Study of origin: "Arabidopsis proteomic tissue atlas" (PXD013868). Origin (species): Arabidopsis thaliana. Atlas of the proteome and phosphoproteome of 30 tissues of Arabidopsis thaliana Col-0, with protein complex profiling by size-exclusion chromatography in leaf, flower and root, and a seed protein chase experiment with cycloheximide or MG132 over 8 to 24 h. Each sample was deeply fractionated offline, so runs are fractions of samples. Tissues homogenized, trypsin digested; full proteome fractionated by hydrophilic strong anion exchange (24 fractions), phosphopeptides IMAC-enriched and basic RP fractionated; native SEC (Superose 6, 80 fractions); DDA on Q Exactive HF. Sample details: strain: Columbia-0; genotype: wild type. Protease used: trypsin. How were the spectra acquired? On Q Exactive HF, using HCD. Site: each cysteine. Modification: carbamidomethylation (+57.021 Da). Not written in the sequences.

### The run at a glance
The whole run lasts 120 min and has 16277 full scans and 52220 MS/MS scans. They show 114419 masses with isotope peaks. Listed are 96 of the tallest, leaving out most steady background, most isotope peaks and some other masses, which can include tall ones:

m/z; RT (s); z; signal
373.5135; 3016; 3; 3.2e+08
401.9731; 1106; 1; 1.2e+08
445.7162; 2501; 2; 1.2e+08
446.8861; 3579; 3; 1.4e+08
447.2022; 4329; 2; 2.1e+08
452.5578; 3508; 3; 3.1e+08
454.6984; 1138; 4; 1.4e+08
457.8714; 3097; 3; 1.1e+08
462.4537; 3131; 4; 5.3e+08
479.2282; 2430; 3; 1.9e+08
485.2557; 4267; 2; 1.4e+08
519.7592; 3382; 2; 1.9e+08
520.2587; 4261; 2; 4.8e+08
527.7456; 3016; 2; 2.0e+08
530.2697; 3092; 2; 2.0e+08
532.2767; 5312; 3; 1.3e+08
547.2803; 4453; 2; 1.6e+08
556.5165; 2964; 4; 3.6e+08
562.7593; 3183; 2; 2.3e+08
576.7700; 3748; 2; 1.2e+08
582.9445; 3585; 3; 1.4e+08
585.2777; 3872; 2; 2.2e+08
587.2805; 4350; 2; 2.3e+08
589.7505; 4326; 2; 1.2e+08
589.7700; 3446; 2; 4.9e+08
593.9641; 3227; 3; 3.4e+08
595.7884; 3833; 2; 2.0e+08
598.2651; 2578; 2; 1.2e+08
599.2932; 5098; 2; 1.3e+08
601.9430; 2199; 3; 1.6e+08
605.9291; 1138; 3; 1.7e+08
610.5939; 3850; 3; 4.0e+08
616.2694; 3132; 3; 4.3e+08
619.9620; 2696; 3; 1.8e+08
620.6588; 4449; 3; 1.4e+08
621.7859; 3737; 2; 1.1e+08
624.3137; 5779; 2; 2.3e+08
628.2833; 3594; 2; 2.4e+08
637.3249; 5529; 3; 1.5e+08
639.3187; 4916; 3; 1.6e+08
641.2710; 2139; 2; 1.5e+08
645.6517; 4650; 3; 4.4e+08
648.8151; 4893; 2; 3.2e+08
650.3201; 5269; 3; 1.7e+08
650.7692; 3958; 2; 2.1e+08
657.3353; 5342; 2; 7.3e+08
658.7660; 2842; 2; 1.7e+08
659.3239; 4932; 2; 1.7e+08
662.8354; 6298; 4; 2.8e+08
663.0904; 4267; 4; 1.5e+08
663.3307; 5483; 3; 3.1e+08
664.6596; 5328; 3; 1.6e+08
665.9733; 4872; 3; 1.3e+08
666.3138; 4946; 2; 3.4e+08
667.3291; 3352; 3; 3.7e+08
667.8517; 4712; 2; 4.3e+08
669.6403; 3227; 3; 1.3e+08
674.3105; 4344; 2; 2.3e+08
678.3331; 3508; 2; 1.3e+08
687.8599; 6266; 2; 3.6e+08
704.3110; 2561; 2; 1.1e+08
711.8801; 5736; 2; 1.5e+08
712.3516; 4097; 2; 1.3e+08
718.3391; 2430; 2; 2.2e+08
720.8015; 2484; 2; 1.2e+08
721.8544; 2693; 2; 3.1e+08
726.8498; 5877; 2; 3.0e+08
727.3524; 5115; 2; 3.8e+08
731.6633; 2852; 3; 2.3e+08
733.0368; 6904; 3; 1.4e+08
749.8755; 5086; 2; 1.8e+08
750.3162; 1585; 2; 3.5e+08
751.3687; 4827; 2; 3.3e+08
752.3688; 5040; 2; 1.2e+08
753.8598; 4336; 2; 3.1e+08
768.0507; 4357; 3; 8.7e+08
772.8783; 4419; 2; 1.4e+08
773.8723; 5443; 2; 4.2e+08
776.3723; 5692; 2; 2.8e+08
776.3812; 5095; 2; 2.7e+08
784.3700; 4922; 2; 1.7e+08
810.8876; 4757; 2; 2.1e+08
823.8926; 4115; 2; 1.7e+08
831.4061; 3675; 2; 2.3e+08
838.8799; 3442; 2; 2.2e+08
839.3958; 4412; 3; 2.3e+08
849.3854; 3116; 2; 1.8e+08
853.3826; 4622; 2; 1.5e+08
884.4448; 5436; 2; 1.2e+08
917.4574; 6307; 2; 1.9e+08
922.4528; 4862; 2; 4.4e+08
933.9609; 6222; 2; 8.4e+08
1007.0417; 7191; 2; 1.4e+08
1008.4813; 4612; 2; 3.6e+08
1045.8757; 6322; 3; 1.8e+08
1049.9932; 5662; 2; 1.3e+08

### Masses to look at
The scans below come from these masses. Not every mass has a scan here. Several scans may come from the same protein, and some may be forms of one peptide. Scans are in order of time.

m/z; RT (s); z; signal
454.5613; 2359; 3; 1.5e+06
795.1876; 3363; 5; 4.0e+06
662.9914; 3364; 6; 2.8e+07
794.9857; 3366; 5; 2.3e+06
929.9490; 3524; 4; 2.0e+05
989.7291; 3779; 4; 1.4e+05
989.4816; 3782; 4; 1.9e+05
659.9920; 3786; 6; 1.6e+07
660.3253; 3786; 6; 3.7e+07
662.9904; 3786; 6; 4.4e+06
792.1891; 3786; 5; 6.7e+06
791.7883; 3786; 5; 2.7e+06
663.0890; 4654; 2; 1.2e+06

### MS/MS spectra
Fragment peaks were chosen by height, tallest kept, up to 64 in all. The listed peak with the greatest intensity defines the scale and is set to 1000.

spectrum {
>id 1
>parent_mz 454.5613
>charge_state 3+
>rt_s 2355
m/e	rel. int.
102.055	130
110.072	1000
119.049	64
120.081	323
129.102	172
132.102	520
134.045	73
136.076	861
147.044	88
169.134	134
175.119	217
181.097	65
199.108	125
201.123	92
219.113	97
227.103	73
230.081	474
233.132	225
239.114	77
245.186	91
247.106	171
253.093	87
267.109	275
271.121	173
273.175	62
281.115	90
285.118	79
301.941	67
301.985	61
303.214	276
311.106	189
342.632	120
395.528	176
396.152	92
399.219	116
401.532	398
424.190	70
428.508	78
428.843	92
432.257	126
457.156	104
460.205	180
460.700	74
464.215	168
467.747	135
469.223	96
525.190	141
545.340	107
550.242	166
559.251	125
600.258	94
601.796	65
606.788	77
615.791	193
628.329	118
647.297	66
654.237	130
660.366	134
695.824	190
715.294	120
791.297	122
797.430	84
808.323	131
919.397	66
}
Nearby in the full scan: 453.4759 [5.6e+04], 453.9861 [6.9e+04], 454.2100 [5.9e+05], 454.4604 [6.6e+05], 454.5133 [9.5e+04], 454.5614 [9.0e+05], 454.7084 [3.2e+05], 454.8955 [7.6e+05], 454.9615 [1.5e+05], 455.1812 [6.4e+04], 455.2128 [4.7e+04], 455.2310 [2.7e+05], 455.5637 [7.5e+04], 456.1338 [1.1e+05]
What each peak is: 132.102 -> y1 +L, 245.186 -> y2 +L, 267.109 -> b2 +HE, 396.152 -> b3 +E, 525.190 -> b4 +E, 654.237 -> b5 +E, 791.297 -> b6 +H, 919.397 -> b7 +K, 559.251 -> b9²⁺ +PT, 615.791 -> b10²⁺ +L, 550.242 -> b9-H2O²⁺, 606.788 -> b10-H2O²⁺, 239.114 -> a2, 102.055 -> imm. E, 110.072 -> imm. H
Peptide call: HEEEEHKPTLL (very high)
From: Dehydrin ERD10 (ERD10, P42759)

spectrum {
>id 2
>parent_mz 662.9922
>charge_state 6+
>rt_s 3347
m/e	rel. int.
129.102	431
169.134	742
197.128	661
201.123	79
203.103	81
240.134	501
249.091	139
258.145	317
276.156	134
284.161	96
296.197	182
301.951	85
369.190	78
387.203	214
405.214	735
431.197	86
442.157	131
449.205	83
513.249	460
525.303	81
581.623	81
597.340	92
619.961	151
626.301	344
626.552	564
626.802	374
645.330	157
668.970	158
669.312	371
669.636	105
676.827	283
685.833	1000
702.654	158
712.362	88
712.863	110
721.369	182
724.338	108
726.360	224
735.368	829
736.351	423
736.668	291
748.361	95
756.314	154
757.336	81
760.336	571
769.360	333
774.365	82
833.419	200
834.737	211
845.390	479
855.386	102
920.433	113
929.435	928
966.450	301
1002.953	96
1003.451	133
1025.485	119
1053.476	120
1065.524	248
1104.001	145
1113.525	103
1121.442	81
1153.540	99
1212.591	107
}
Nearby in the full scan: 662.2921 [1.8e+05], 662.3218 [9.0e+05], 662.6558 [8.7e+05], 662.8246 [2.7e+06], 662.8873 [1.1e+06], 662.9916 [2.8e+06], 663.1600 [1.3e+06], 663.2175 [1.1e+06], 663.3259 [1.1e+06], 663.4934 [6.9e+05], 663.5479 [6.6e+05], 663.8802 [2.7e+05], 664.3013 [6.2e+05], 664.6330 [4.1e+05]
What each peak is: 276.156 -> y2 +EK, 203.103 -> y3²⁺ +E, 760.336 -> y6 +PEE, 1025.485 -> y8 +HK, 513.249 -> y8²⁺, 845.390 -> y14²⁺, 929.435 -> y16²⁺ +PA, 619.961 -> y16³⁺, 1002.953 -> y17²⁺ +M[Oxidation], 668.970 -> y17³⁺, 1053.476 -> y18²⁺ +T, 702.654 -> y18³⁺, 1104.001 -> y19²⁺ +T, 1153.540 -> y20²⁺ +V, 769.360 -> y20³⁺, 834.737 -> y22³⁺ +PV, 258.145 -> b2 +EK, 405.214 -> b3 +F, 685.833 -> b13²⁺, 735.368 -> b14²⁺ +V, 129.102 -> y1-H2O, 920.433 -> y16-H2O²⁺, 240.134 -> b2-H2O, 387.203 -> b3-H2O, 597.340 -> b5-H2O, 676.827 -> b13-H2O²⁺, 726.360 -> b14-H2O²⁺, 169.134 -> int VP-CO, 197.128 -> int VP, 201.123 -> int VT, 249.091 -> int TM[Oxidation], 296.197 -> int VPV, 442.157 -> int PGGDD, 449.205 -> int VTTM[Oxidation], 525.303 -> int PLGEK, 645.330 -> int PVVTTM[Oxidation], 1003.451 -> y17²⁺+i
Peptide call: EKFPLGEKPGGDDVPVVTTM[Oxidation]PAPHSVEDHKPEEEEK picked at isotope +2 (high)
From: Dehydrin ERD10 (ERD10, P42759)

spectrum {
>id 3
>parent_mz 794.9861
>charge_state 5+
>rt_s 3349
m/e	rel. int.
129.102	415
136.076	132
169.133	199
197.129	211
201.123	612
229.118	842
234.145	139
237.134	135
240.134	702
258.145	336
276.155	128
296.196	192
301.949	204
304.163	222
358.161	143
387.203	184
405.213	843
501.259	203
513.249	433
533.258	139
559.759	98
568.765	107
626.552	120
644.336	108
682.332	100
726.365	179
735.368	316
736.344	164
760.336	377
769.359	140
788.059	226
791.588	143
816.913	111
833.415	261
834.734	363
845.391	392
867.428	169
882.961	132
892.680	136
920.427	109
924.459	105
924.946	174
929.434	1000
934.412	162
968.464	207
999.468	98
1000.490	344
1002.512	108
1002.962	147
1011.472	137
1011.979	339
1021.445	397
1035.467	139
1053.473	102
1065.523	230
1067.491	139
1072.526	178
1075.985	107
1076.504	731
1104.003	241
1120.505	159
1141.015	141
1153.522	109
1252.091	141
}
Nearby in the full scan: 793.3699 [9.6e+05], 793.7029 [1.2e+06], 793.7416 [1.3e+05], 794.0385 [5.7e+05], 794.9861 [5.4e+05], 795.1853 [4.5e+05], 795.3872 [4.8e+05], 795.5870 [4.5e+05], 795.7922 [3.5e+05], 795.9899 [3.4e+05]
What each peak is: 276.155 -> y2 +EK, 760.336 -> y6, 513.249 -> y8²⁺ +HK, 845.391 -> y14²⁺, 929.434 -> y16²⁺ +PA, 1002.962 -> y17²⁺ +M[Oxidation], 1053.473 -> y18²⁺ +T, 1104.003 -> y19²⁺ +T, 736.344 -> y19³⁺, 1153.522 -> y20²⁺ +V, 769.359 -> y20³⁺, 834.734 -> y22³⁺ +PV, 258.145 -> b2 +EK, 405.213 -> b3 +F, 735.368 -> b14²⁺, 882.961 -> b17²⁺ +PVV, 129.102 -> y1-H2O, 920.427 -> y16-H2O²⁺, 240.134 -> b2-H2O, 387.203 -> b3-H2O, 726.365 -> b14-H2O²⁺, 791.588 -> parent-NH3⁵⁺, 169.133 -> int VP-CO, 197.129 -> int VP, 201.123 -> int VT, 229.118 -> int VE, 296.196 -> int VPV
Peptide call: EKFPLGEKPGGDDVPVVTTM[Oxidation]PAPHSVEDHKPEEEEK (high)
From: Dehydrin ERD10 (ERD10, P42759)

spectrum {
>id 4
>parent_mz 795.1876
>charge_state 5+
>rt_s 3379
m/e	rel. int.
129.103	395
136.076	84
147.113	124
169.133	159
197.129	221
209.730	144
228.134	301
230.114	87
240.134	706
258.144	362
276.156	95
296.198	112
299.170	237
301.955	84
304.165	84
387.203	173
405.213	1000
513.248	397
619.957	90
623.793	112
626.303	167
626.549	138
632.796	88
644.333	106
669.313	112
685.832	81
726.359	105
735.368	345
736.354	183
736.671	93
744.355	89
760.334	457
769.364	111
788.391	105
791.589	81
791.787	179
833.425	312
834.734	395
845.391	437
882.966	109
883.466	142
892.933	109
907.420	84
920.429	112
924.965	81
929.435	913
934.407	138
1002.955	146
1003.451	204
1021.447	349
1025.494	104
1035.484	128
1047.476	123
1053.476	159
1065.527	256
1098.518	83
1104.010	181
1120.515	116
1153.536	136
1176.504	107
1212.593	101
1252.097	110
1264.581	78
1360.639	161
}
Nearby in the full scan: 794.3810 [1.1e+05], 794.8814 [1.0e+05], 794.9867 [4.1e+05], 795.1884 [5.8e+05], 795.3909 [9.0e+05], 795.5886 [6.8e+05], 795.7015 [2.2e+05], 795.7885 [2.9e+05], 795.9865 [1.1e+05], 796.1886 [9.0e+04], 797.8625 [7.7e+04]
What each peak is: 147.113 -> y1 +K, 276.156 -> y2 +E, 760.334 -> y6, 1025.494 -> y8 +HK, 513.248 -> y8²⁺, 845.391 -> y14²⁺, 929.435 -> y16²⁺ +PA, 619.957 -> y16³⁺, 1002.955 -> y17²⁺ +M[Oxidation], 1053.476 -> y18²⁺ +T, 1104.010 -> y19²⁺ +T, 1153.536 -> y20²⁺ +V, 769.364 -> y20³⁺, 834.734 -> y22³⁺ +PV, 258.144 -> b2 +EK, 405.213 -> b3 +F, 685.832 -> b13²⁺, 735.368 -> b14²⁺ +V, 833.425 -> b16²⁺ +PV, 882.966 -> b17²⁺ +V, 129.103 -> y1-H2O, 920.429 -> y16-H2O²⁺, 240.134 -> b2-H2O, 387.203 -> b3-H2O, 299.170 -> b5-H2O²⁺, 726.359 -> b14-H2O²⁺, 924.965 -> b18-NH3²⁺, 791.589 -> parent-NH3⁵⁺, 169.133 -> int VP-CO, 197.129 -> int VP, 296.198 -> int VPV, 791.787 -> parent-NH3⁵⁺+i, 883.466 -> b17²⁺+i, 1003.451 -> y17²⁺+i
Peptide call: EKFPLGEKPGGDDVPVVTTM[Oxidation]PAPHSVEDHKPEEEEK picked at isotope +1 (high)
From: Dehydrin ERD10 (ERD10, P42759)

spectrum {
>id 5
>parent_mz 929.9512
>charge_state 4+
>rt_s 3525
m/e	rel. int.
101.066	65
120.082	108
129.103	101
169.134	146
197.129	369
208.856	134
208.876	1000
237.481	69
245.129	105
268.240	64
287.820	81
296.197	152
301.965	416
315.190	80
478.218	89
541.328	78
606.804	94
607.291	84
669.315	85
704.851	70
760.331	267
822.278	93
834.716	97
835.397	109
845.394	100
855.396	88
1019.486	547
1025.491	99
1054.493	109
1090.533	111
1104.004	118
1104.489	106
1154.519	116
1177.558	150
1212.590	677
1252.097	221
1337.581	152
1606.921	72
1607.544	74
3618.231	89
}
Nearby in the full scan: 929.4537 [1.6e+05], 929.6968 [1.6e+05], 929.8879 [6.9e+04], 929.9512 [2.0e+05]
What each peak is: 760.331 -> y6, 1025.491 -> y8 +HK, 845.394 -> y14²⁺, 1104.004 -> y19²⁺, 834.716 -> y22³⁺ +PVV, 245.129 -> b2 +FP, 1212.590 -> b12, 606.804 -> b12²⁺, 704.851 -> b14²⁺ +PV, 129.103 -> y1-H2O, 296.197 -> int VPV, 120.082 -> imm. F
Peptide call: FPLGEKPGGDDVPVVTTM[Oxidation]PAPHSVEDHKPEEEEK picked at isotope +3 (low)
From: Dehydrin ERD10 (ERD10, P42759), if the peptide is right

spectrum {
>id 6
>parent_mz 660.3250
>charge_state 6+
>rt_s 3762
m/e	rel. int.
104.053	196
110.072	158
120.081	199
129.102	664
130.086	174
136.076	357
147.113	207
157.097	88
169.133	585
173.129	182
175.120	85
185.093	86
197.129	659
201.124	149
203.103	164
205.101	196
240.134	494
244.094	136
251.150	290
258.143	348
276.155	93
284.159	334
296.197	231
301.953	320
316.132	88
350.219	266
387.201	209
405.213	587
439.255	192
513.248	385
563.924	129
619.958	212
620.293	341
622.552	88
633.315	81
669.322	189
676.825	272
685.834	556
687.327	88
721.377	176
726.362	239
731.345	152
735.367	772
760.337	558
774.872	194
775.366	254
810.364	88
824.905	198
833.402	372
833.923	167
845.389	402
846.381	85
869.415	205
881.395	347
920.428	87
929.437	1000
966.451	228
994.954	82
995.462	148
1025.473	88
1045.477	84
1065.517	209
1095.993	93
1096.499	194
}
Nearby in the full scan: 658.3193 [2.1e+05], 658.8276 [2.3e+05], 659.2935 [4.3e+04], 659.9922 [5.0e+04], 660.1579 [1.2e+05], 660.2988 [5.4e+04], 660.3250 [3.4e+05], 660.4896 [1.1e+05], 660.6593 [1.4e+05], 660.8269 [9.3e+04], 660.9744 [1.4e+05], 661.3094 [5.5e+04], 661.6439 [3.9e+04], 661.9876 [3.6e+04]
What each peak is: 147.113 -> y1 +K, 276.155 -> y2 +E, 203.103 -> y3²⁺ +E, 760.337 -> y6 +PEE, 513.248 -> y8²⁺ +HK, 845.389 -> y14²⁺, 563.924 -> y14³⁺, 929.437 -> y16²⁺ +PA, 619.958 -> y16³⁺, 994.954 -> y17²⁺ +M, 1045.477 -> y18²⁺ +T, 1095.993 -> y19²⁺ +T, 258.143 -> b2 +EK, 405.213 -> b3 +F, 685.834 -> b13²⁺, 735.367 -> b14²⁺ +V, 129.102 -> y1-H2O, 130.086 -> y1-NH3, 920.428 -> y16-H2O²⁺, 240.134 -> b2-H2O, 387.201 -> b3-H2O, 676.825 -> b13-H2O²⁺, 726.362 -> b14-H2O²⁺, 169.133 -> int VP-CO, 173.129 -> int VT-CO, 197.129 -> int VP, 201.124 -> int VT, 296.197 -> int VPV, 104.053 -> imm. M, 110.072 -> imm. H, 120.081 -> imm. F, 620.293 -> y16³⁺+i, 995.462 -> y17²⁺+i, 1096.499 -> y19²⁺+i
Peptide call: EKFPLGEKPGGDDVPVVTTMPAPHSVEDHKPEEEEK picked at isotope +2 (high)
From: Dehydrin ERD10 (ERD10, P42759)

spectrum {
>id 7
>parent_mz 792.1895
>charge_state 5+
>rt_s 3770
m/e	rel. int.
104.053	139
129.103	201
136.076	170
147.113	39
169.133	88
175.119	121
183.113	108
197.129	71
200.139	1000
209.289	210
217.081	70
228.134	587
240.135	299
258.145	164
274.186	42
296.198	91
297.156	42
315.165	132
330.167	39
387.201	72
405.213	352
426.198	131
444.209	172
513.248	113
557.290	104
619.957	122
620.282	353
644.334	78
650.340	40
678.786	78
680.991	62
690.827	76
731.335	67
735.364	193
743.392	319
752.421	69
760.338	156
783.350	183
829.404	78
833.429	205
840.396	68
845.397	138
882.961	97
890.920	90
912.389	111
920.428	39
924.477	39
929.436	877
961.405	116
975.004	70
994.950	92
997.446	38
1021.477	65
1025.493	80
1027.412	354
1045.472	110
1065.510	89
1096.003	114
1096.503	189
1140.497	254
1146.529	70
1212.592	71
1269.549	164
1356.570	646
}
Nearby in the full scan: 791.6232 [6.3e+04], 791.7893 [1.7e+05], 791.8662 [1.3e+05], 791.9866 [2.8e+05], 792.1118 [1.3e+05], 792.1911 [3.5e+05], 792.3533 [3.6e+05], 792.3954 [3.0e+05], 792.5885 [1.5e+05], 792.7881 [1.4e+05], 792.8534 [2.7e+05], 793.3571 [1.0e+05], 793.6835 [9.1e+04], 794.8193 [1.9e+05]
What each peak is: 147.113 -> y1 +K, 760.338 -> y6, 1025.493 -> y8 +HK, 513.248 -> y8²⁺, 1140.497 -> y9 +D, 1269.549 -> y10 +E, 845.397 -> y14²⁺, 929.436 -> y16²⁺ +PA, 619.957 -> y16³⁺, 994.950 -> y17²⁺ +M, 1045.472 -> y18²⁺ +T, 1096.003 -> y19²⁺ +T, 829.404 -> y22³⁺ +PVV, 258.145 -> b2 +EK, 405.213 -> b3 +F, 735.364 -> b14²⁺, 833.429 -> b16²⁺ +PV, 882.961 -> b17²⁺ +V, 129.103 -> y1-H2O, 920.428 -> y16-H2O²⁺, 240.135 -> b2-H2O, 387.201 -> b3-H2O, 924.477 -> b18-H2O²⁺, 975.004 -> b19-H2O²⁺, 296.198 -> int VPV, 297.156 -> int GEK-H2O, 315.165 -> int GEK, 104.053 -> imm. M, 1096.503 -> y19²⁺+i
Peptide call: EKFPLGEKPGGDDVPVVTTMPAPHSVEDHKPEEEEK picked at isotope +2 (high)
From: Dehydrin ERD10 (ERD10, P42759)

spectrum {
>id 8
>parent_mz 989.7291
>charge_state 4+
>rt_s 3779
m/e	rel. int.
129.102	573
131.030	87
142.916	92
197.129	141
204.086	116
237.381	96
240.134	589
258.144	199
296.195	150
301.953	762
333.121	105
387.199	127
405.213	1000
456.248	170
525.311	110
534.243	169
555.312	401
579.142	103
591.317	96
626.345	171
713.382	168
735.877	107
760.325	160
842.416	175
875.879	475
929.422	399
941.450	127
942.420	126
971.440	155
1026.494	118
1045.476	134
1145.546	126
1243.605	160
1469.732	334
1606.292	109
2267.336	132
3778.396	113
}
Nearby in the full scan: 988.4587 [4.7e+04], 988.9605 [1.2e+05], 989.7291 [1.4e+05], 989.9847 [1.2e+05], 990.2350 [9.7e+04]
What each peak is: 534.243 -> y4, 760.325 -> y6 +PE, 929.422 -> y16²⁺, 1045.476 -> y18²⁺ +TM, 1145.546 -> y20²⁺ +VT, 1243.605 -> y22²⁺ +PV, 258.144 -> b2 +EK, 405.213 -> b3 +F, 1469.732 -> b14, 129.102 -> y1-H2O, 240.134 -> b2-H2O, 387.199 -> b3-H2O, 456.248 -> b8-H2O²⁺, 197.129 -> int VP, 296.195 -> int VPV
Peptide call: EKFPLGEKPGGDDVPVVTTMPAPHSVEDHKPEEEEK picked at isotope +1 (low)
From: Dehydrin ERD10 (ERD10, P42759), if the peptide is right

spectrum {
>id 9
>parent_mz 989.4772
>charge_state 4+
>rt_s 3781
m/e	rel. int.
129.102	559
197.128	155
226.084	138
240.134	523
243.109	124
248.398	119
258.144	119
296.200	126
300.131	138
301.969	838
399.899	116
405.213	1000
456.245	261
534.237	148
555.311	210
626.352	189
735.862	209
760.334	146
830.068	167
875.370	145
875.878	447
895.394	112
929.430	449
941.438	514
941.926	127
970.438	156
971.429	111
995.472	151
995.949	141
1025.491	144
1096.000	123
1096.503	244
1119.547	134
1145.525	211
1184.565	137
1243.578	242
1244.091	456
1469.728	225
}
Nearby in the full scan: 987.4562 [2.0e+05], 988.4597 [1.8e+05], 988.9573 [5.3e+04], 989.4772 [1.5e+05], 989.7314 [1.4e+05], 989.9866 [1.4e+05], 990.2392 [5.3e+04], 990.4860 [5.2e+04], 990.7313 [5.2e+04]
Relative to scan 3, this peptide measures about 16.01 Da lighter. Recurring here: that scan's b2, b3, y6 and y16²⁺. Shifted by that mass, divided by the ion's charge: that scan's y19²⁺ to 1096.000, y20²⁺ to 1145.525.
What each peak is: 534.237 -> y4, 760.334 -> y6 +PE, 1025.491 -> y8 +HK, 929.430 -> y16²⁺, 1096.000 -> y19²⁺ +TTM, 1145.525 -> y20²⁺ +V, 1243.578 -> y22²⁺ +PV, 258.144 -> b2 +EK, 405.213 -> b3 +F, 1469.728 -> b14, 129.102 -> y1-H2O, 240.134 -> b2-H2O, 456.245 -> b8-H2O²⁺, 1096.503 -> y19²⁺+i, 1244.091 -> y22²⁺+i
Peptide call: EKFPLGEKPGGDDVPVVTTMPAPHSVEDHKPEEEEK (high)
From: Dehydrin ERD10 (ERD10, P42759)

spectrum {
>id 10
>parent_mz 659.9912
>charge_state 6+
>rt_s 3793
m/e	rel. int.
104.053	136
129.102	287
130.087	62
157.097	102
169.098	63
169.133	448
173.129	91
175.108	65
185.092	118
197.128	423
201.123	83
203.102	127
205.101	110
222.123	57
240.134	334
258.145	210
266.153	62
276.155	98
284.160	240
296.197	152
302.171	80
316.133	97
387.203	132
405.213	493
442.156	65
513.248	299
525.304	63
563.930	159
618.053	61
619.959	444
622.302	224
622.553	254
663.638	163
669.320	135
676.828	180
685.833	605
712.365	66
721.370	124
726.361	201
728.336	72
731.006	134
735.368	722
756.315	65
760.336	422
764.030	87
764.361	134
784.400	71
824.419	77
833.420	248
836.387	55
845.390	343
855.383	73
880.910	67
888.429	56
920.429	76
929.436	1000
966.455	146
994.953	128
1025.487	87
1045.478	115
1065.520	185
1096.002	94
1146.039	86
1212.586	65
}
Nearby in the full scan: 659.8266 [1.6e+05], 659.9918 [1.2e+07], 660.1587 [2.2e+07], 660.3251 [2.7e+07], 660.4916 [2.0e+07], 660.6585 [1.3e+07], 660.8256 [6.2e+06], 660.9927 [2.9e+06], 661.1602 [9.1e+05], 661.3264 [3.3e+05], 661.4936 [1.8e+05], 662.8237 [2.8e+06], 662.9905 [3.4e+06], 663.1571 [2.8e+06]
The same neutral mass as scan 9, at another charge and at about the same time. Recurring here: that scan's b2, b3, y6, y8, y16²⁺ and y19²⁺.
What each peak is: 276.155 -> y2 +EK, 203.102 -> y3²⁺ +E, 760.336 -> y6 +PEE, 888.429 -> y7 +K, 1025.487 -> y8 +H, 513.248 -> y8²⁺, 728.336 -> y12²⁺, 845.390 -> y14²⁺ +PH, 563.930 -> y14³⁺, 880.910 -> y15²⁺ +A, 929.436 -> y16²⁺ +P, 619.959 -> y16³⁺, 994.953 -> y17²⁺ +M, 663.638 -> y17³⁺, 1045.478 -> y18²⁺ +T, 1096.002 -> y19²⁺ +T, 731.006 -> y19³⁺, 764.030 -> y20³⁺ +V, 258.145 -> b2 +EK, 405.213 -> b3 +F, 685.833 -> b13²⁺, 735.368 -> b14²⁺ +V, 833.420 -> b16²⁺ +PV, 129.102 -> y1-H2O, 130.087 -> y1-NH3, 836.387 -> y14-H2O²⁺, 920.429 -> y16-H2O²⁺, 240.134 -> b2-H2O, 387.203 -> b3-H2O, 676.828 -> b13-H2O²⁺, 726.361 -> b14-H2O²⁺, 824.419 -> b16-H2O²⁺, 169.098 -> int PA, 169.133 -> int VP-CO, 173.129 -> int VT-CO, 197.128 -> int VP, 201.123 -> int VT, 284.160 -> int VTT-H2O, 296.197 -> int VPV, 302.171 -> int VTT, 442.156 -> int PGGDD, 525.304 -> int PLGEK, 104.053 -> imm. M, 764.361 -> y20³⁺+i
Peptide call: EKFPLGEKPGGDDVPVVTTMPAPHSVEDHKPEEEEK (high)
From: Dehydrin ERD10 (ERD10, P42759)

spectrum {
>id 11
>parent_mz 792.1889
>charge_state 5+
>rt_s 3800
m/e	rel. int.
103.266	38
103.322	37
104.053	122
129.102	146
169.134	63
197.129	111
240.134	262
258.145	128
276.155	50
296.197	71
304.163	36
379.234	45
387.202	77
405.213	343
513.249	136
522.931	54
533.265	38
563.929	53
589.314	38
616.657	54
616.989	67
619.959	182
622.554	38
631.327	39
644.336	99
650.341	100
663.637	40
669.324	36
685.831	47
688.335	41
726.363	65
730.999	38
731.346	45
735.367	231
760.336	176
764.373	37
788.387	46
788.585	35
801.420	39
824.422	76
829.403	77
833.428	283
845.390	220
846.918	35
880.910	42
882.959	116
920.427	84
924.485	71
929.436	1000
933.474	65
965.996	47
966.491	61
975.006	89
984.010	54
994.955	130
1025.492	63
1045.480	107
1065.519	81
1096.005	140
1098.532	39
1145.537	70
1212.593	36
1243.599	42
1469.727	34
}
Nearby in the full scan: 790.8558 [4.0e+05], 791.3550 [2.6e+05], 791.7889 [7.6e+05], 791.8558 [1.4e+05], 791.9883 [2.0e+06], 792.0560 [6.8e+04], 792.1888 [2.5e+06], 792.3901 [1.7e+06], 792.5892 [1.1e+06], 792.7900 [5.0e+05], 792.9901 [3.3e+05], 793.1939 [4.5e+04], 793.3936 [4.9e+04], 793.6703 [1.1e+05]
What each peak is: 276.155 -> y2 +EK, 760.336 -> y6, 1025.492 -> y8 +HK, 513.249 -> y8²⁺, 845.390 -> y14²⁺, 563.929 -> y14³⁺, 880.910 -> y15²⁺ +A, 929.436 -> y16²⁺ +P, 619.959 -> y16³⁺, 994.955 -> y17²⁺ +M, 663.637 -> y17³⁺, 1045.480 -> y18²⁺ +T, 1096.005 -> y19²⁺ +T, 730.999 -> y19³⁺, 1145.537 -> y20²⁺ +V, 1243.599 -> y22²⁺ +PV, 829.403 -> y22³⁺, 258.145 -> b2 +EK, 405.213 -> b3 +F, 801.420 -> b7, 685.831 -> b13²⁺, 1469.727 -> b14 +V, 735.367 -> b14²⁺, 522.931 -> b15³⁺ +P, 833.428 -> b16²⁺ +V, 882.959 -> b17²⁺ +V, 984.010 -> b19²⁺ +TT, 129.102 -> y1-H2O, 920.427 -> y16-H2O²⁺, 240.134 -> b2-H2O, 387.202 -> b3-H2O, 726.363 -> b14-H2O²⁺, 824.422 -> b16-H2O²⁺, 924.485 -> b18-H2O²⁺, 975.006 -> b19-H2O²⁺, 788.387 -> parent-NH3⁵⁺, 169.134 -> int VP-CO, 197.129 -> int VP, 296.197 -> int VPV, 589.314 -> int PAPHSV, 104.053 -> imm. M, 788.585 -> parent-NH3⁵⁺+i
Peptide call: EKFPLGEKPGGDDVPVVTTMPAPHSVEDHKPEEEEK picked at isotope +2 (high)
From: Dehydrin ERD10 (ERD10, P42759)

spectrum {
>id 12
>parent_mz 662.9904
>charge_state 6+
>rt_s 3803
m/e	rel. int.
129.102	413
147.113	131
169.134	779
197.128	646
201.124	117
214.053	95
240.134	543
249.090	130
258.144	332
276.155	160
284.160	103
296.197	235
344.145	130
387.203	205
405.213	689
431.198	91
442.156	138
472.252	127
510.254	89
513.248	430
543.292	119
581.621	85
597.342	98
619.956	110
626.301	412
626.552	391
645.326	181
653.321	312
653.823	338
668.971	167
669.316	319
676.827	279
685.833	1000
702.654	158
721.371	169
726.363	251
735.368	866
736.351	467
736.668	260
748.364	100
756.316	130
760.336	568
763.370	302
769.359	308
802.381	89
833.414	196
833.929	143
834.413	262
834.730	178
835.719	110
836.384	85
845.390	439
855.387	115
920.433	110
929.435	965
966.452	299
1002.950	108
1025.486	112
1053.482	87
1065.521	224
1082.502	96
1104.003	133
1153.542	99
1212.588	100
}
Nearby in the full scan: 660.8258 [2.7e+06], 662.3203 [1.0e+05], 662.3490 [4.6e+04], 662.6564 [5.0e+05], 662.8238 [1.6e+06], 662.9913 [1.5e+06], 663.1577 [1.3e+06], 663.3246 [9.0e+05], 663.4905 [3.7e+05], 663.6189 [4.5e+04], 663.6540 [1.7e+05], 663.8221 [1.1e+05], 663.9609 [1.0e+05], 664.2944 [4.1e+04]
What each peak is: 147.113 -> y1 +K, 276.155 -> y2 +E, 760.336 -> y6, 1025.486 -> y8 +HK, 513.248 -> y8²⁺, 845.390 -> y14²⁺, 929.435 -> y16²⁺ +PA, 619.956 -> y16³⁺, 1002.950 -> y17²⁺ +M[Oxidation], 668.971 -> y17³⁺, 1053.482 -> y18²⁺ +T, 702.654 -> y18³⁺, 1104.003 -> y19²⁺ +T, 1153.542 -> y20²⁺ +V, 769.359 -> y20³⁺, 802.381 -> y21³⁺ +V, 834.730 -> y22³⁺ +P, 258.144 -> b2 +EK, 405.213 -> b3 +F, 685.833 -> b13²⁺, 735.368 -> b14²⁺ +V, 129.102 -> y1-H2O, 836.384 -> y14-H2O²⁺, 920.433 -> y16-H2O²⁺, 240.134 -> b2-H2O, 387.203 -> b3-H2O, 597.342 -> b5-H2O, 676.827 -> b13-H2O²⁺, 726.363 -> b14-H2O²⁺, 169.134 -> int VP-CO, 197.128 -> int VP, 201.124 -> int VT, 249.090 -> int TM[Oxidation], 296.197 -> int VPV, 344.145 -> int VED, 442.156 -> int PGGDD, 645.326 -> int PVVTTM[Oxidation]
Peptide call: EKFPLGEKPGGDDVPVVTTM[Oxidation]PAPHSVEDHKPEEEEK picked at isotope +2 (high)
From: Dehydrin ERD10 (ERD10, P42759)

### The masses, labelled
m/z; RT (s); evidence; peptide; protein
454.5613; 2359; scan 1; HEEEEHKPTLL; ERD10
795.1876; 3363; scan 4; EKFPLGEKPGGDDVPVVTTM[Oxidation]PAPHSVEDHKPEEEEK picked at isotope +1; ERD10
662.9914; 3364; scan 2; EKFPLGEKPGGDDVPVVTTM[Oxidation]PAPHSVEDHKPEEEEK picked at isotope +2; ERD10
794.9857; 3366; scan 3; EKFPLGEKPGGDDVPVVTTM[Oxidation]PAPHSVEDHKPEEEEK; ERD10
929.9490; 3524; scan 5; FPLGEKPGGDDVPVVTTM[Oxidation]PAPHSVEDHKPEEEEK picked at isotope +3 (uncertain); ERD10, if the peptide is right
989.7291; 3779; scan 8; EKFPLGEKPGGDDVPVVTTMPAPHSVEDHKPEEEEK picked at isotope +1 (uncertain); ERD10, if the peptide is right
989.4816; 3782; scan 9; EKFPLGEKPGGDDVPVVTTMPAPHSVEDHKPEEEEK; ERD10
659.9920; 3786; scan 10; EKFPLGEKPGGDDVPVVTTMPAPHSVEDHKPEEEEK; ERD10
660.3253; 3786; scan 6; EKFPLGEKPGGDDVPVVTTMPAPHSVEDHKPEEEEK picked at isotope +2; ERD10
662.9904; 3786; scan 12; EKFPLGEKPGGDDVPVVTTM[Oxidation]PAPHSVEDHKPEEEEK picked at isotope +2; ERD10
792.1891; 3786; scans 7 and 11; EKFPLGEKPGGDDVPVVTTMPAPHSVEDHKPEEEEK picked at isotope +2; ERD10
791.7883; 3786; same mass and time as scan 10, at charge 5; EKFPLGEKPGGDDVPVVTTMPAPHSVEDHKPEEEEK; ERD10
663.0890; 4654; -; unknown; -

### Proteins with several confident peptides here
- Scans 1, 2, 3, 4, 6, 7, 9, 10, 11 and 12: 2 peptides of Dehydrin ERD10 (ERD10, P42759). These scans cover residues 70-80 and 152-187 of its 260 residues. Scans 5 and 8 may belong here too.